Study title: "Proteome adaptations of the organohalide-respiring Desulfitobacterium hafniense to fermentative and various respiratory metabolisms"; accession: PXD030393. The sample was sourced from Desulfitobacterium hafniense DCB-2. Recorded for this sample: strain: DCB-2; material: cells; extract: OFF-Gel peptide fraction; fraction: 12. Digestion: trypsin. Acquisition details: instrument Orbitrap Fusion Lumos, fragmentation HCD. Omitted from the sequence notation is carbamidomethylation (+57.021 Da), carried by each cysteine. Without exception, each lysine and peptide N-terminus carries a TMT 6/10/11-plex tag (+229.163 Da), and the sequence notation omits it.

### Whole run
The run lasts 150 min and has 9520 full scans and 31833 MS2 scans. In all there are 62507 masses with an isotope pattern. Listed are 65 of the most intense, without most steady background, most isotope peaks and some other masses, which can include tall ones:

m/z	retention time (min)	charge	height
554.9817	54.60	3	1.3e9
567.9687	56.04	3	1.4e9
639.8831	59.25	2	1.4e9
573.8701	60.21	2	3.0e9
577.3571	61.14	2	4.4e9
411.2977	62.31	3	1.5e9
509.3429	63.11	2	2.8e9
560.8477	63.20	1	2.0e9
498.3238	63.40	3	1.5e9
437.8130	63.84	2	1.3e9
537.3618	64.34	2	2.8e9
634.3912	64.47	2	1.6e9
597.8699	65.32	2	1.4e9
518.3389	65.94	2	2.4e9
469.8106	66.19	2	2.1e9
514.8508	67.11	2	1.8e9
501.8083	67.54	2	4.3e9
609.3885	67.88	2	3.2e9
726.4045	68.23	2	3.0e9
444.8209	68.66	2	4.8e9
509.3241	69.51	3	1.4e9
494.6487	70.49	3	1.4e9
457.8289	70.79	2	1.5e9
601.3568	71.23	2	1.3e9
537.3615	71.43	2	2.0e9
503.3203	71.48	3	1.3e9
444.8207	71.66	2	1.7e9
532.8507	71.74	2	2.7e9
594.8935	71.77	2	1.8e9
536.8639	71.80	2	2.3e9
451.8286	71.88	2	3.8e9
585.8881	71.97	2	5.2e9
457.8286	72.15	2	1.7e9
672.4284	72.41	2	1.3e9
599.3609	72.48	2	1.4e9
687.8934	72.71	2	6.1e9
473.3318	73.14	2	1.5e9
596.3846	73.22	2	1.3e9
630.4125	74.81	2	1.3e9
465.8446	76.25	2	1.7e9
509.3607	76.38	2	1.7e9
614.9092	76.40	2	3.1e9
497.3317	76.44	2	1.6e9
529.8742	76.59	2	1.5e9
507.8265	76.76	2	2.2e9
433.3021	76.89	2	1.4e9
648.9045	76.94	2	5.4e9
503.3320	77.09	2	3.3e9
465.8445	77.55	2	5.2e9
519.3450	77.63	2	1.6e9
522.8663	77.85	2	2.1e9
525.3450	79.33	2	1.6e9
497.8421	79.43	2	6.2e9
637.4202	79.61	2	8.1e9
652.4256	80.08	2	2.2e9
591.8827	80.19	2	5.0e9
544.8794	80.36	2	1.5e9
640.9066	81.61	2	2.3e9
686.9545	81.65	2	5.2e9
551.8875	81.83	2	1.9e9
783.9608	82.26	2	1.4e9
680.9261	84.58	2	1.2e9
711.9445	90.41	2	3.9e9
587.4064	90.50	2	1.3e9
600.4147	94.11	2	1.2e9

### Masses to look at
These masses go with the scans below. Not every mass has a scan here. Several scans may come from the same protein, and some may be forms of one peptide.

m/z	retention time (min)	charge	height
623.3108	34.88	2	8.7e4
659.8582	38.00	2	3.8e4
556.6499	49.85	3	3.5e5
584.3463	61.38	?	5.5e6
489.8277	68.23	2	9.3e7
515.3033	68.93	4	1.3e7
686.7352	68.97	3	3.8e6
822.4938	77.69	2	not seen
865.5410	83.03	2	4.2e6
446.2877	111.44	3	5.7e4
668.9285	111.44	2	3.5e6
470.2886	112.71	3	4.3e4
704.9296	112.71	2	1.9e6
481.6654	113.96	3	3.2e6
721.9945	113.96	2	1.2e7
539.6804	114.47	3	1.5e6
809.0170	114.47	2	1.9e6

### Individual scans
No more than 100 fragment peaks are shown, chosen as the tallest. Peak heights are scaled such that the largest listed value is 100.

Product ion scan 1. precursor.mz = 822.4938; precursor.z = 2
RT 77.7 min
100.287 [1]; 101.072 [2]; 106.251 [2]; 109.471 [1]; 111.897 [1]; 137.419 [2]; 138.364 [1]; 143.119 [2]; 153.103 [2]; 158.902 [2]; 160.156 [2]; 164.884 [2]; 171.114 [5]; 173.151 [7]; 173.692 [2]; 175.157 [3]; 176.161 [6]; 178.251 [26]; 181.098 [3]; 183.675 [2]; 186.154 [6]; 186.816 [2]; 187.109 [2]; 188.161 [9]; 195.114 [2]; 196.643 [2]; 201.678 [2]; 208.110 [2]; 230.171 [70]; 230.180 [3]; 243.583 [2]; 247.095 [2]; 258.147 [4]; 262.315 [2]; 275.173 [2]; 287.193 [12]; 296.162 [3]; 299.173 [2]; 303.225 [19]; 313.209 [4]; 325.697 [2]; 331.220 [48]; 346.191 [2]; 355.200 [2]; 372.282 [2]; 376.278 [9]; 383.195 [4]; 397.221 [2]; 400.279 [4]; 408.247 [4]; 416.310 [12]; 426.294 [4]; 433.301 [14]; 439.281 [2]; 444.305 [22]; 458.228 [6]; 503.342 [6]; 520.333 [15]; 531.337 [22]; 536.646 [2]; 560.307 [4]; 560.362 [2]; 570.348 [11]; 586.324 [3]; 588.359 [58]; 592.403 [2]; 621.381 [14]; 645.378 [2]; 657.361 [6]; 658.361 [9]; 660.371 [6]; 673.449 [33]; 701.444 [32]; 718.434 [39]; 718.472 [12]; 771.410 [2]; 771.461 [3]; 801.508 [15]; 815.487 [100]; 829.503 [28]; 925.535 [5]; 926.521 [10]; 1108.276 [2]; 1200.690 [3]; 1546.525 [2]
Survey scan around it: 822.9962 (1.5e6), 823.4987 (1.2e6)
Match: TISGLQPPTSGK
Match confidence: secure, 99%
Other possibilities: none
Explained peaks: y1 +K 376.28; y2 +G 433.30; y3 +S 520.33; y4 +T 621.38; y5 +P 718.43; y6 +P 815.49; y6++ 408.25; y10 1200.69; b1 +T 331.22; b2 +I 444.31; b3 +S 531.34; b4 +G 588.36; b5 +L 701.44; b6 +Q 829.50; y7-H2O 925.54; y7-NH3 926.52; b2-H2O 426.29; b4-H2O 570.35; a1 303.23; a2 416.31; a3 503.34; a4 560.36; a5 673.45; a6 801.51; GL-CO internal 143.12; GL internal 171.11; PP internal 195.11; ISG internal 258.15; PPT internal 296.16; GLQ internal 299.17; PPTS internal 383.20; Imm-Q 101.07; intact tag 230.17

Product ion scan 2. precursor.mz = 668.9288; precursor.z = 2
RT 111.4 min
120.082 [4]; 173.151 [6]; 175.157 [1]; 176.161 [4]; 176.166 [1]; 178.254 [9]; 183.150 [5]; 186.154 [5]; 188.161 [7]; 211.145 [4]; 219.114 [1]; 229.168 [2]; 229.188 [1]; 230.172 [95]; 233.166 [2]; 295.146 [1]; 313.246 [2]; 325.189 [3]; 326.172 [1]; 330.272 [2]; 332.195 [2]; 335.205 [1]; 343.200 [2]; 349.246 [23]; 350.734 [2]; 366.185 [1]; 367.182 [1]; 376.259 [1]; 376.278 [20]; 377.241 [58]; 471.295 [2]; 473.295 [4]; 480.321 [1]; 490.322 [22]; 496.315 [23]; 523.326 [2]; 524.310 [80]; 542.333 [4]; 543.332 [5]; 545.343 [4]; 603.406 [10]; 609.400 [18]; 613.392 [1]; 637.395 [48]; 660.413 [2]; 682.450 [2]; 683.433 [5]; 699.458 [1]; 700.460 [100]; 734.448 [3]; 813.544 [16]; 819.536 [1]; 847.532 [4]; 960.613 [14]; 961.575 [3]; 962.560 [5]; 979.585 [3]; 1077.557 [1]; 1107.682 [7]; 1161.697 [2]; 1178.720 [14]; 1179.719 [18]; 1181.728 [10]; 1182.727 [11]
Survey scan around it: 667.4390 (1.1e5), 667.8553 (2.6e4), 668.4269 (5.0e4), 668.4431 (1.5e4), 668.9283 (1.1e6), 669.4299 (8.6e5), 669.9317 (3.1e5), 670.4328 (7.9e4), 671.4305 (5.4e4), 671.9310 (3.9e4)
Match: FFLPLNK
Match confidence: secure, 99%
Other possibilities: none
Explained peaks: y1 +K 376.28; y2 +N 490.32; y3 +L 603.41; y4 +P 700.46; y4++ 350.73; y5 +L 813.54; y6 +F 960.61; b1 +F 377.24; b2 +F 524.31; b3 +L 637.40; b4 +P 734.45; b5 +L 847.53; b6 +N 961.58; y2-NH3 473.30; y4-H2O 682.45; y4-NH3 683.43; a1 349.25; a2 496.32; a3 609.40; a5 819.54; parent-NH3++ 660.41; LP-CO internal 183.15; LP internal 211.15; PLN internal 325.19; Imm-F 120.08; intact tag 230.17

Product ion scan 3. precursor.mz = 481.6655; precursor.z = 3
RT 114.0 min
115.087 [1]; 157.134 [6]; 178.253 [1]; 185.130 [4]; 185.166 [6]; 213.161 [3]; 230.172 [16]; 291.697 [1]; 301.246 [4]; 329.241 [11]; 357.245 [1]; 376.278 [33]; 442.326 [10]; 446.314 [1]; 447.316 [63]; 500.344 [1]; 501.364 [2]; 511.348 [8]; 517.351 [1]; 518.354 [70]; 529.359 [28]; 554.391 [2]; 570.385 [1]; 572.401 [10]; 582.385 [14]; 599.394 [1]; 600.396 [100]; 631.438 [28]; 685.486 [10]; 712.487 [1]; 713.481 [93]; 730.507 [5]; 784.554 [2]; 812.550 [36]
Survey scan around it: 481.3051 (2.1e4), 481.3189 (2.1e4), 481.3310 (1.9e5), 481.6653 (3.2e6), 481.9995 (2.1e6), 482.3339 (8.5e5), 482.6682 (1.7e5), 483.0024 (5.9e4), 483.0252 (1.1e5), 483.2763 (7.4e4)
Match: VLSAIVLAAK
Match confidence: secure, 99%
Other possibilities: none
Explained peaks: y1 +K 376.28; y2 +A 447.32; y3 +A 518.35; y4 +L 631.44; y5 +V 730.51; b1 +V 329.24; b2 +L 442.33; b3 +S 529.36; b4 +A 600.40; b5 +I 713.48; b6 +V 812.55; y3-H2O 500.34; y5-NH3++ 357.25; b3-H2O 511.35; b4-H2O 582.39; a1 301.25; a3 501.36; a4 572.40; a5 685.49; a6 784.55; AI-CO internal 157.13; AI internal 185.13; IV-CO internal 185.17; IV internal 213.16; intact tag 230.17

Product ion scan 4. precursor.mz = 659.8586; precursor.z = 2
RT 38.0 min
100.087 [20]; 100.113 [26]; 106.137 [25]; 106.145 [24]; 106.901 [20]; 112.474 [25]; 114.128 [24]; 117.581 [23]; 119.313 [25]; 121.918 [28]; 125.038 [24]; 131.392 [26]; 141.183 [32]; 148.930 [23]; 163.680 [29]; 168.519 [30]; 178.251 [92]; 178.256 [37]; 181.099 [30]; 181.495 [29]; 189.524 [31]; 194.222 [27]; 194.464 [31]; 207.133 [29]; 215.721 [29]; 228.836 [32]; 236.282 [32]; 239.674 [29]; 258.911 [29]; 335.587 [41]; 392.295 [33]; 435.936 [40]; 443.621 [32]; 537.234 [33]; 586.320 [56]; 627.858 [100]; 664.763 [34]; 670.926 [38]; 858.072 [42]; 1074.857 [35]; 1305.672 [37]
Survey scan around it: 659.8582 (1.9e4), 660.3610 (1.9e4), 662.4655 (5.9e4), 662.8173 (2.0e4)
Match: no reliable match

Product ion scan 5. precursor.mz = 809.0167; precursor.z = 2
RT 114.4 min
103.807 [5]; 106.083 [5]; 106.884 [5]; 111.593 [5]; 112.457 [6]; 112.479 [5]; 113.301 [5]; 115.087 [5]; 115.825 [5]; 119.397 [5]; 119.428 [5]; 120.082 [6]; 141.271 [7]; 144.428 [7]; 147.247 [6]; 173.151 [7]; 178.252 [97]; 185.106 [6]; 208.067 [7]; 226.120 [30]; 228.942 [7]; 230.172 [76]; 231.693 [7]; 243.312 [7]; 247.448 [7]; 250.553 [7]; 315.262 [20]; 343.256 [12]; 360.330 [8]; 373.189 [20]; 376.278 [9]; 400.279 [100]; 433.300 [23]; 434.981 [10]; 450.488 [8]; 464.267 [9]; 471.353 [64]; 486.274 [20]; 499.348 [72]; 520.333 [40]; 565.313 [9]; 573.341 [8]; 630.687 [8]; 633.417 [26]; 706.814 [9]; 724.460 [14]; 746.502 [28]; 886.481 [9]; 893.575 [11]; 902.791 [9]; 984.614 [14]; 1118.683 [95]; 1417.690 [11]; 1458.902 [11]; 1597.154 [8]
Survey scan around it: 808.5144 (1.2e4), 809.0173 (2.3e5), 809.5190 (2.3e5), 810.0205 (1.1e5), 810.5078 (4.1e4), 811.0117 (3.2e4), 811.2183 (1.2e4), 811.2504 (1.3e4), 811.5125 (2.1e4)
Match: LGVPQFLLSGK
Match confidence: secure, 99%
Other possibilities: none
Explained peaks: y1 +K 376.28; y2 +G 433.30; y3 +S 520.33; y4 +L 633.42; y5 +L 746.50; y6 +F 893.58; y8 +PQ 1118.68; b1 +L 343.26; b2 +G 400.28; b3 +V 499.35; b5 +PQ 724.46; b7 +FL 984.61; a1 315.26; a3 471.35; PQ internal 226.12; PQF internal 373.19; PQFL internal 486.27; Imm-F 120.08; intact tag 230.17

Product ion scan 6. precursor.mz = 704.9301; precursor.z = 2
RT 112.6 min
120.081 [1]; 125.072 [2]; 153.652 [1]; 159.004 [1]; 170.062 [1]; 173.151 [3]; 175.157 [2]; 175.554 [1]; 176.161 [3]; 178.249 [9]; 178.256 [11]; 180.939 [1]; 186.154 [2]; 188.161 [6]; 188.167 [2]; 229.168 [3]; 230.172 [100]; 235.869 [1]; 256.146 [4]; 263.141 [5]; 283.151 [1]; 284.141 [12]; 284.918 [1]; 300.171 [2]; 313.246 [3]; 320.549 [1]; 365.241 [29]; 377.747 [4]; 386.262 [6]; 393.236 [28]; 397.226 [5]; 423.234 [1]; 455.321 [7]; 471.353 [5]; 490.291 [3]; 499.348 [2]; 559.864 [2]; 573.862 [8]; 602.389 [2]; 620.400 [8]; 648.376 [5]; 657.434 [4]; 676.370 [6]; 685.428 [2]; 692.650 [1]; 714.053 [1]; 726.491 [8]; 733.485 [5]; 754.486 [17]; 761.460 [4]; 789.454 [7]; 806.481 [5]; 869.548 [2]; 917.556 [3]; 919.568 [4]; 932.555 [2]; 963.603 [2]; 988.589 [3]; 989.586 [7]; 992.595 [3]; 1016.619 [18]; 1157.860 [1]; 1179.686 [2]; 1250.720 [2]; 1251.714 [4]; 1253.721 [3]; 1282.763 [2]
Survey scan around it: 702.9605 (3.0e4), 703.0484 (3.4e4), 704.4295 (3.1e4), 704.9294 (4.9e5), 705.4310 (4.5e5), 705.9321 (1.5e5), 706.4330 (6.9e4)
Match: YPWLKPF
Match confidence: secure, 98%
Other possibilities: none
Explained peaks: y2 +PF 263.14; y3 +K 620.40; y4 +L 733.49; y5 +W 919.57; y6 +P 1016.62; b1 +Y 393.24; b2 +P 490.29; b3 +W 676.37; b4 +L 789.45; b5++ +K 573.86; y3-H2O 602.39; a1 365.24; a3 648.38; a4 761.46; PWL internal 397.23; WLK internal 657.43; PWLK internal 754.49; Imm-F 120.08; intact tag 230.17

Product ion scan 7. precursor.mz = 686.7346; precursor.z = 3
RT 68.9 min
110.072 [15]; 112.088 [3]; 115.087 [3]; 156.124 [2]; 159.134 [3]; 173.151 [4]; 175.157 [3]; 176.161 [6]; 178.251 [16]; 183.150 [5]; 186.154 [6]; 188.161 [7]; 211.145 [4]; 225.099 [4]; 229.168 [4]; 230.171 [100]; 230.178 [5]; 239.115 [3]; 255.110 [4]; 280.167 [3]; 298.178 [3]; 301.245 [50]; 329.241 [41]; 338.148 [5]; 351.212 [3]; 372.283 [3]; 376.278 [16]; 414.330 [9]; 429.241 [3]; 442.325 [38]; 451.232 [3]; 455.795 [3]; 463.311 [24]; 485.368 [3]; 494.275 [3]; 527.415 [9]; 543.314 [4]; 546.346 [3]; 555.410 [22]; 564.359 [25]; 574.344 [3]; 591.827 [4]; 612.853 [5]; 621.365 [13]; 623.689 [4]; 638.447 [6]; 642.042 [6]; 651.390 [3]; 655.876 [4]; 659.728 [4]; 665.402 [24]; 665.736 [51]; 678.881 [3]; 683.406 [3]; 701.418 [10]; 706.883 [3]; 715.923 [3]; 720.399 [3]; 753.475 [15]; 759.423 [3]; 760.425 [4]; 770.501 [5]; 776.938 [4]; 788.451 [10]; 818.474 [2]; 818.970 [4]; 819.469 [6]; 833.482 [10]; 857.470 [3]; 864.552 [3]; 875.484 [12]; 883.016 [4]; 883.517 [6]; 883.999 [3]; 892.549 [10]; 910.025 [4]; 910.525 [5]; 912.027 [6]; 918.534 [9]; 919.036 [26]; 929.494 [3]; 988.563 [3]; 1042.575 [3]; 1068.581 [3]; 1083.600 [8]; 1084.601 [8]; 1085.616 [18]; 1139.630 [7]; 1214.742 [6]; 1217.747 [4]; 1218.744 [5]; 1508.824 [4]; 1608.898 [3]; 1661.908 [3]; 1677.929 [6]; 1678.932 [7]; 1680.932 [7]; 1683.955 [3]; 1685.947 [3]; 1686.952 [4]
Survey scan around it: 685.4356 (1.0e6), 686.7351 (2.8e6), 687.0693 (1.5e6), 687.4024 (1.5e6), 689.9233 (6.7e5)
Match: VLLM(ox)DRPLSSHTSK
Match confidence: secure, 99%
Other possibilities: none
Explained peaks: y1 +K 376.28; y2 +S 463.31; y3 +T 564.36; y4 +H 701.42; y4++ 351.21; y5 +S 788.45; y6 +S 875.48; y7 +L 988.56; y8 +P 1085.62; y8++ 543.31; y9++ +R 621.37; y10++ +D 678.88; b1 +V 329.24; b2 +L 442.33; b3 +L 555.41; y3-H2O 546.35; y4-H2O 683.41; y6-H2O 857.47; y6-H2O++ 429.24; y9-NH3++ 612.85; b4-CH4SO 638.45; b5-CH4SO 753.48; a1 301.25; a2 414.33; a3 527.42; parent-CH4SO+++ 665.40; PLS-H2O internal 280.17; PLS internal 298.18; Imm-H 110.07; Imm-R-NH3 112.09; intact tag 230.17; parent-CH4SO+++ 13C 665.74

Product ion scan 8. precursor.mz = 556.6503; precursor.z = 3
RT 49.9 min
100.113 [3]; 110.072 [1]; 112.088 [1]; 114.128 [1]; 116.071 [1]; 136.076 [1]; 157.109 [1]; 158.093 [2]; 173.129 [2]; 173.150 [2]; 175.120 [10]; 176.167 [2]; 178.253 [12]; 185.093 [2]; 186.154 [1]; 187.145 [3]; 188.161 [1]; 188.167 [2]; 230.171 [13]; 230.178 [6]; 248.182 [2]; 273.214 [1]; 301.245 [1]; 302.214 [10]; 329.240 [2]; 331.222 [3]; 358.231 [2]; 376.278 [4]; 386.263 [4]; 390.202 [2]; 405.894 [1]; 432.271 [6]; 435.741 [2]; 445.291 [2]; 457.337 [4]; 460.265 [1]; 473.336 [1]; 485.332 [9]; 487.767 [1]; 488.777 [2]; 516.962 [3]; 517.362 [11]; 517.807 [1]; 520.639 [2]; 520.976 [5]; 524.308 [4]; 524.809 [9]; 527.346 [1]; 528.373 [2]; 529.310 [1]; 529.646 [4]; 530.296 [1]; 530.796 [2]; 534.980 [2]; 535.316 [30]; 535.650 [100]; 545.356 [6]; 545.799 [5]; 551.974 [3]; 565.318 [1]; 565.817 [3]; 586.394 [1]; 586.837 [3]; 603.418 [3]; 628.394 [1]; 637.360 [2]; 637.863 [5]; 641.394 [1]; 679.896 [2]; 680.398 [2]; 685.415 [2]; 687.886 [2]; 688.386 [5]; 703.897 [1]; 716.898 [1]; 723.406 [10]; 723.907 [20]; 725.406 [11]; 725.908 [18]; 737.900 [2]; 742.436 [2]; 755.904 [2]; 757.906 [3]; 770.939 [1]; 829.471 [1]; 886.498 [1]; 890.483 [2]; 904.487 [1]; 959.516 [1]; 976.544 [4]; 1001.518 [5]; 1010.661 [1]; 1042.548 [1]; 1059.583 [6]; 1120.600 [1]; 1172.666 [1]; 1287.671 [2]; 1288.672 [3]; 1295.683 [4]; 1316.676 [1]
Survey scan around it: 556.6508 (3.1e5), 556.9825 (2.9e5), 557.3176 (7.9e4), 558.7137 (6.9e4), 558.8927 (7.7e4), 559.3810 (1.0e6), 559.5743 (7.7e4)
Match: TTIM(ox)GGSGDKAR
Match confidence: probable, 90%
Other possibilities: none
Explained peaks: y1 +R 175.12; y3 +KA 603.42; y3++ 302.21; y7++ 460.27; y8 +G 976.54; y8++ 488.78; b1 +T 331.22; b2 +T 432.27; b3 +I 545.36; y1-H2O 157.11; y1-NH3 158.09; y3-NH3 586.39; y8-NH3 959.52; y9-CH4SO 1059.58; y10-CH4SO 1172.67; b3-H2O 527.35; b4-CH4SO 628.39; b5-CH4SO 685.42; b6-CH4SO 742.44; b7-CH4SO 829.47; b8-CH4SO 886.50; b9-CH4SO 1001.52; a3 517.36; parent-CH4SO+++ 535.32; Imm-R-NH3 112.09; intact tag 230.17

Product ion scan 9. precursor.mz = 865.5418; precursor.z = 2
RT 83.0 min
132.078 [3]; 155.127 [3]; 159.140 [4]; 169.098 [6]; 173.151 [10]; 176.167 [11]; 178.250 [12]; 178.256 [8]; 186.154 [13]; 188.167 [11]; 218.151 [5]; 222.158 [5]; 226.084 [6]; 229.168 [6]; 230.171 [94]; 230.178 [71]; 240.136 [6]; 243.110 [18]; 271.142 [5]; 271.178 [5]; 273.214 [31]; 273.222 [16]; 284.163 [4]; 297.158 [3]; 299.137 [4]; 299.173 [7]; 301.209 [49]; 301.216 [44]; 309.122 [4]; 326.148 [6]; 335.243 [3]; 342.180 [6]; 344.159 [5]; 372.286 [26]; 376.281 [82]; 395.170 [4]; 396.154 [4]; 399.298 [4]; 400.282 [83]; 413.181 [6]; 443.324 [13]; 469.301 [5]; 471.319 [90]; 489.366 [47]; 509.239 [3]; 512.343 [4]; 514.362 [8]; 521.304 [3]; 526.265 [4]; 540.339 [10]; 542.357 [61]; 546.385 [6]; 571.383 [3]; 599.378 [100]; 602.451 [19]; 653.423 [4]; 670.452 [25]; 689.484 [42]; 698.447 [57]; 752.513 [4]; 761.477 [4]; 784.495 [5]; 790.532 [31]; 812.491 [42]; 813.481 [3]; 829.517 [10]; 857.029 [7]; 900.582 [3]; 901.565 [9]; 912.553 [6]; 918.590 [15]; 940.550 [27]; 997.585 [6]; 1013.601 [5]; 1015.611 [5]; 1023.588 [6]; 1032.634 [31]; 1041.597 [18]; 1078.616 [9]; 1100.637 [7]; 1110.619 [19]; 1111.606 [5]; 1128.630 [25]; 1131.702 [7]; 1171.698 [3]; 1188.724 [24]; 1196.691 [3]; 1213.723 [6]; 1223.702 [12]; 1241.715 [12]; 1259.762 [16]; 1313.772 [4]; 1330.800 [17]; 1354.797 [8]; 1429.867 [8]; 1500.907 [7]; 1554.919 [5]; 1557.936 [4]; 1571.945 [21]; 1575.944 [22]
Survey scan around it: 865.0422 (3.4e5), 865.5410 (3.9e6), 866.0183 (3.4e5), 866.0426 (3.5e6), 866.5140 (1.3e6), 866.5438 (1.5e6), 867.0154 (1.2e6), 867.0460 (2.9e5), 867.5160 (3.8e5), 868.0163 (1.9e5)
Match: AVAAGVNQTSLIK
Match confidence: secure, 99%
Other possibilities: none
Explained peaks: y1 +K 376.28; y2 +I 489.37; y3 +L 602.45; y4 +S 689.48; y5 +T 790.53; y6 +Q 918.59; y7 +N 1032.63; y8 +V 1131.70; y9 +G 1188.72; y10 +A 1259.76; y11 +A 1330.80; y12 +V 1429.87; b1 +A 301.21; b2 +V 400.28; b3 +A 471.32; b4 +A 542.36; b5 +G 599.38; b6 +V 698.45; b7 +N 812.49; b8 +Q 940.55; b9 +T 1041.60; b10 +S 1128.63; b11 +L 1241.72; b12 +I 1354.80; y6-H2O 900.58; y6-NH3 901.57; y7-NH3 1015.61; y9-NH3 1171.70; y11-NH3 1313.77; b9-H2O 1023.59; b10-H2O 1110.62; b10-NH3 1111.61; b11-H2O 1223.70; a1 273.21; a2 372.29; a3 443.32; a4 514.36; a5 571.38; a6 670.45; a7 784.50; a8 912.55; a9 1013.60; a10 1100.64; a11 1213.72; parent-NH3++ 857.03; NQ internal 243.11; GVN internal 271.14; VAAG internal 299.17; NQT-H2O internal 326.15; VNQ internal 342.18; NQT internal 344.16; intact tag 230.17
Further peaks fit a co-eluting peptide: APAAIGPYSQGIK [z=2] - b3 469.30; b4 540.34; y3 546.39; b5 653.42; y5 761.48; y8 1078.62

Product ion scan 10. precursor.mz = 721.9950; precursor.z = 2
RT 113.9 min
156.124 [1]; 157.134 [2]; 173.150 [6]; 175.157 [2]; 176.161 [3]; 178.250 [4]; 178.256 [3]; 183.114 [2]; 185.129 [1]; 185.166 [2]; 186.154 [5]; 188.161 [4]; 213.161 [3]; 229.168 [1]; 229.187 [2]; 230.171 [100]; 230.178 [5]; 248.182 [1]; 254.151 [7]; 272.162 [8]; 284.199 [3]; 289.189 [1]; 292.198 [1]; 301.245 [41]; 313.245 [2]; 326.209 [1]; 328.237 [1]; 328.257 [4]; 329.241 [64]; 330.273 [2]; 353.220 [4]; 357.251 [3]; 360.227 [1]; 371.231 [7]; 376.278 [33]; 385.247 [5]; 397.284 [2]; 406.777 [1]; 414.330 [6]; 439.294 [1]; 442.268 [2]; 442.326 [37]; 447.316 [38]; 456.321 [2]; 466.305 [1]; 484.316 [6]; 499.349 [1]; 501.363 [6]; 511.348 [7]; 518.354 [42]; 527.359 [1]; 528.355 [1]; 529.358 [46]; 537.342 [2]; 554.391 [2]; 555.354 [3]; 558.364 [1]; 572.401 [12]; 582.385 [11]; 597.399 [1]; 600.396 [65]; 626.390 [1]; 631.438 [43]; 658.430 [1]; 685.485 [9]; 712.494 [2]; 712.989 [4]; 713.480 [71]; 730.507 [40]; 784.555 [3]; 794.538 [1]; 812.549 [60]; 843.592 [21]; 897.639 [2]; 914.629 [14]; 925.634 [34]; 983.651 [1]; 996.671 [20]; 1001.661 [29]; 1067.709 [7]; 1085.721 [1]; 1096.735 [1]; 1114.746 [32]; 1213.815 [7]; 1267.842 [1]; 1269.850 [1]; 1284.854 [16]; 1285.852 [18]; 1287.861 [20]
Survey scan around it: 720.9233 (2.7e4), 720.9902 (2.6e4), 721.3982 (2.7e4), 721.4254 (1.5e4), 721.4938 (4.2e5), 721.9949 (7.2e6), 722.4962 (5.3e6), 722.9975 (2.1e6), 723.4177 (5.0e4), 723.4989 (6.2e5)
The same neutral mass as scan 3, in a different charge state and at about the same time. Recurring here: that scan's b4, b5, b6, y1, y2, y3, y4 and y5.
Match: VLSAIVLAAK
Match confidence: secure, 99%
Other possibilities: none
Explained peaks: y1 +K 376.28; y2 +A 447.32; y3 +A 518.35; y4 +L 631.44; y5 +V 730.51; y6 +I 843.59; y7 +A 914.63; y8 +S 1001.66; y9 +L 1114.75; b1 +V 329.24; b2 +L 442.33; b3 +S 529.36; b4 +A 600.40; b5 +I 713.48; b6 +V 812.55; b7 +L 925.63; b8 +A 996.67; b9 +A 1067.71; y8-H2O 983.65; y9-H2O 1096.74; b3-H2O 511.35; b4-H2O 582.39; b6-H2O 794.54; a1 301.25; a2 414.33; a3 501.36; a4 572.40; a5 685.49; a6 784.56; a7 897.64; parent-H2O++ 712.99; AI-CO internal 157.13; AI internal 185.13; IV-CO internal 185.17; IV internal 213.16; LSA-H2O internal 254.15; LSA internal 272.16; AIV internal 284.20; SAIV internal 371.23; LSAI internal 385.25; AIVL internal 397.28; intact tag 230.17

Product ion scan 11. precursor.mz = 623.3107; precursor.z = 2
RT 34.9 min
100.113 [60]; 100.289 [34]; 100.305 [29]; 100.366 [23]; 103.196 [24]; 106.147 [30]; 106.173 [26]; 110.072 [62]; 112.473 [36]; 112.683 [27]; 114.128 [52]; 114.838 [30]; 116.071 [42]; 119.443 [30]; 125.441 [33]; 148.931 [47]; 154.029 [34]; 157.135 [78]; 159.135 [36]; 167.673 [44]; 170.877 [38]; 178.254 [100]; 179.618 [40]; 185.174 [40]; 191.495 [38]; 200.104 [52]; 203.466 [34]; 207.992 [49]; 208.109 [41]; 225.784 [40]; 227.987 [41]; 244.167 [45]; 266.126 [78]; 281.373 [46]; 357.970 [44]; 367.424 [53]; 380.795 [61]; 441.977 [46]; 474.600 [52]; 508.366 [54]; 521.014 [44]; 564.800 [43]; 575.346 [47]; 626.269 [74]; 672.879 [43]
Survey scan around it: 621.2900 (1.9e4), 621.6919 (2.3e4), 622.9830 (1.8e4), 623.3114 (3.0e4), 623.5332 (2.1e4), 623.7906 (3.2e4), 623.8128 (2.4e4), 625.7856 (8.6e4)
Match: no peptide assigned

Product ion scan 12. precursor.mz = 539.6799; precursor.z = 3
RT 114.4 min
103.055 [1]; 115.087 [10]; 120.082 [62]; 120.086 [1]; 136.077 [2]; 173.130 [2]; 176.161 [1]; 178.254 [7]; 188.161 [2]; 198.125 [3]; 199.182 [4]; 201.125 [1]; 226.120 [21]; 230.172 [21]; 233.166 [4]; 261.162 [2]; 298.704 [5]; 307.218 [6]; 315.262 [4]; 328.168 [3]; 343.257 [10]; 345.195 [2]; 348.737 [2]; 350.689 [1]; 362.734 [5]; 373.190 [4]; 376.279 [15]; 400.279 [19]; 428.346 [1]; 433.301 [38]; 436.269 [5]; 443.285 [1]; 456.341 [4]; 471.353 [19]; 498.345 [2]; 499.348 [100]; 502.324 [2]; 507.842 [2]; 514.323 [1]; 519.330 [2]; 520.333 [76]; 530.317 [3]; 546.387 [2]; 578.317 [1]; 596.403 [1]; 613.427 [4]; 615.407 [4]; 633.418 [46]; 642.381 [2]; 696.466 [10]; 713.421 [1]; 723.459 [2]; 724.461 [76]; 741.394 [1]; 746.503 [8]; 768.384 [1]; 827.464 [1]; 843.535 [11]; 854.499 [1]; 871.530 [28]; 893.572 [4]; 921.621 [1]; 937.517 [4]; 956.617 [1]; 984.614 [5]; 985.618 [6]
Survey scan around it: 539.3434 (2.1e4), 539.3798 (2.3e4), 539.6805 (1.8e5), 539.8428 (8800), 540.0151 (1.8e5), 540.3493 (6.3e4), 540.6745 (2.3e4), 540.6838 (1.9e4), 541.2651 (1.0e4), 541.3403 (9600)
Same neutral mass as scan 5, at another charge and at about the same time. Recurring here: scan 5's b5, b7, y1, y2, y3, y4, y5 and y6.
Match: LGVPQFLLSGK
Match confidence: secure, 99%
Other possibilities: none
Explained peaks: y1 +K 376.28; y2 +G 433.30; y3 +S 520.33; y4 +L 633.42; y5 +L 746.50; y6 +F 893.57; b1 +L 343.26; b2 +G 400.28; b3 +V 499.35; b4 +P 596.40; b5 +Q 724.46; b6 +F 871.53; b7 +L 984.61; y3-H2O 502.32; y4-H2O 615.41; b6-NH3 854.50; a1 315.26; a3 471.35; a5 696.47; a6 843.54; a7 956.62; LS-CO internal 173.13; PQ-CO internal 198.13; LS internal 201.13; PQ internal 226.12; FL-CO internal 233.17; FL internal 261.16; PQF internal 373.19; Imm-F 120.08; intact tag 230.17; b7 13C 985.62

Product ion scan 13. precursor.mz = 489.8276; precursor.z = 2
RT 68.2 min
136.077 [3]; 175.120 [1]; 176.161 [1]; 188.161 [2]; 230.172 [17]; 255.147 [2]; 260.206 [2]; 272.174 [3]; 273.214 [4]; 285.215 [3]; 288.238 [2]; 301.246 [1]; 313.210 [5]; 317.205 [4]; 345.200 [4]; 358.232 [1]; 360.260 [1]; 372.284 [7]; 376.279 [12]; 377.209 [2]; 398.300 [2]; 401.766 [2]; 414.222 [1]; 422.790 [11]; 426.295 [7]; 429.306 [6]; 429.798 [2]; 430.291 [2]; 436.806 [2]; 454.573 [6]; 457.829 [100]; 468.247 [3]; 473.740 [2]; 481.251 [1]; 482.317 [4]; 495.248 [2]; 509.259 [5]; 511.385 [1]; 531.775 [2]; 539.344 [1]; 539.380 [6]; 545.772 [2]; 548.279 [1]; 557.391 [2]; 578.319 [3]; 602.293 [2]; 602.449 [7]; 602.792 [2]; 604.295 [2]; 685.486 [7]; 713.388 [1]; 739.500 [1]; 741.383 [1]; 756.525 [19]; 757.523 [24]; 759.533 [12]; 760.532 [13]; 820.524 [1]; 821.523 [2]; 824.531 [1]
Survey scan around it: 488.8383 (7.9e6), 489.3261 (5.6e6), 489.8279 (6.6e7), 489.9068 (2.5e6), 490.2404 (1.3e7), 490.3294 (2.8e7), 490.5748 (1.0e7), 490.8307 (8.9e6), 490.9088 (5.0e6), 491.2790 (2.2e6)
Match: no peptide assigned

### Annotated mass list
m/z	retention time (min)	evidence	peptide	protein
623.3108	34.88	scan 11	no label	-
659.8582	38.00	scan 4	no label	-
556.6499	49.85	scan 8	TTIM(ox)GGSGDKAR	60 kDa chaperonin (B8FW18)
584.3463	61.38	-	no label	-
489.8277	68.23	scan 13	no label	-
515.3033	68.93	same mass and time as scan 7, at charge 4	VLLM(ox)DRPLSSHTSK	ABC transporter related (B8G1L8)
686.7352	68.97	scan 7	VLLM(ox)DRPLSSHTSK	ABC transporter related (B8G1L8)
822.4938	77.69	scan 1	TISGLQPPTSGK	ABC transporter related (B8G1L8)
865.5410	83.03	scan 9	AVAAGVNQTSLIK	60 kDa chaperonin (B8FW18)
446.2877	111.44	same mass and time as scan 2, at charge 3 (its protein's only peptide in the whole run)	FFLPLNK	Cobalt transport protein (B8FP29) (rests on one peptide)
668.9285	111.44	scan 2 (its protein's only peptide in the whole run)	FFLPLNK	Cobalt transport protein (B8FP29) (rests on one peptide)
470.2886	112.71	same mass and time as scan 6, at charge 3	YPWLKPF	ABC transporter related (B8G1L8)
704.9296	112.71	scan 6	YPWLKPF	ABC transporter related (B8G1L8)
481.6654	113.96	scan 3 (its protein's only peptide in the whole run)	VLSAIVLAAK	Putative ComF operon protein (B8G031) (rests on one peptide)
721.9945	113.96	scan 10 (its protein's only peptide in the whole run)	VLSAIVLAAK	Putative ComF operon protein (B8G031) (rests on one peptide)
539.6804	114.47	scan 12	LGVPQFLLSGK	ABC transporter related (B8G1L8)
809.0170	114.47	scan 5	LGVPQFLLSGK	ABC transporter related (B8G1L8)

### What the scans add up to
- Scans 1, 5, 6, 7 and 12: 4 peptides of ABC transporter related (Dhaf_3252, B8G1L8). These scans cover residues 48-73, 103-109 and 249-259 of its 259 residues.
- Scans 8 and 9: 2 peptides of 60 kDa chaperonin (Dhaf_0740, B8FW18). These scans cover residues 105-117 and 328-339 of its 523 residues.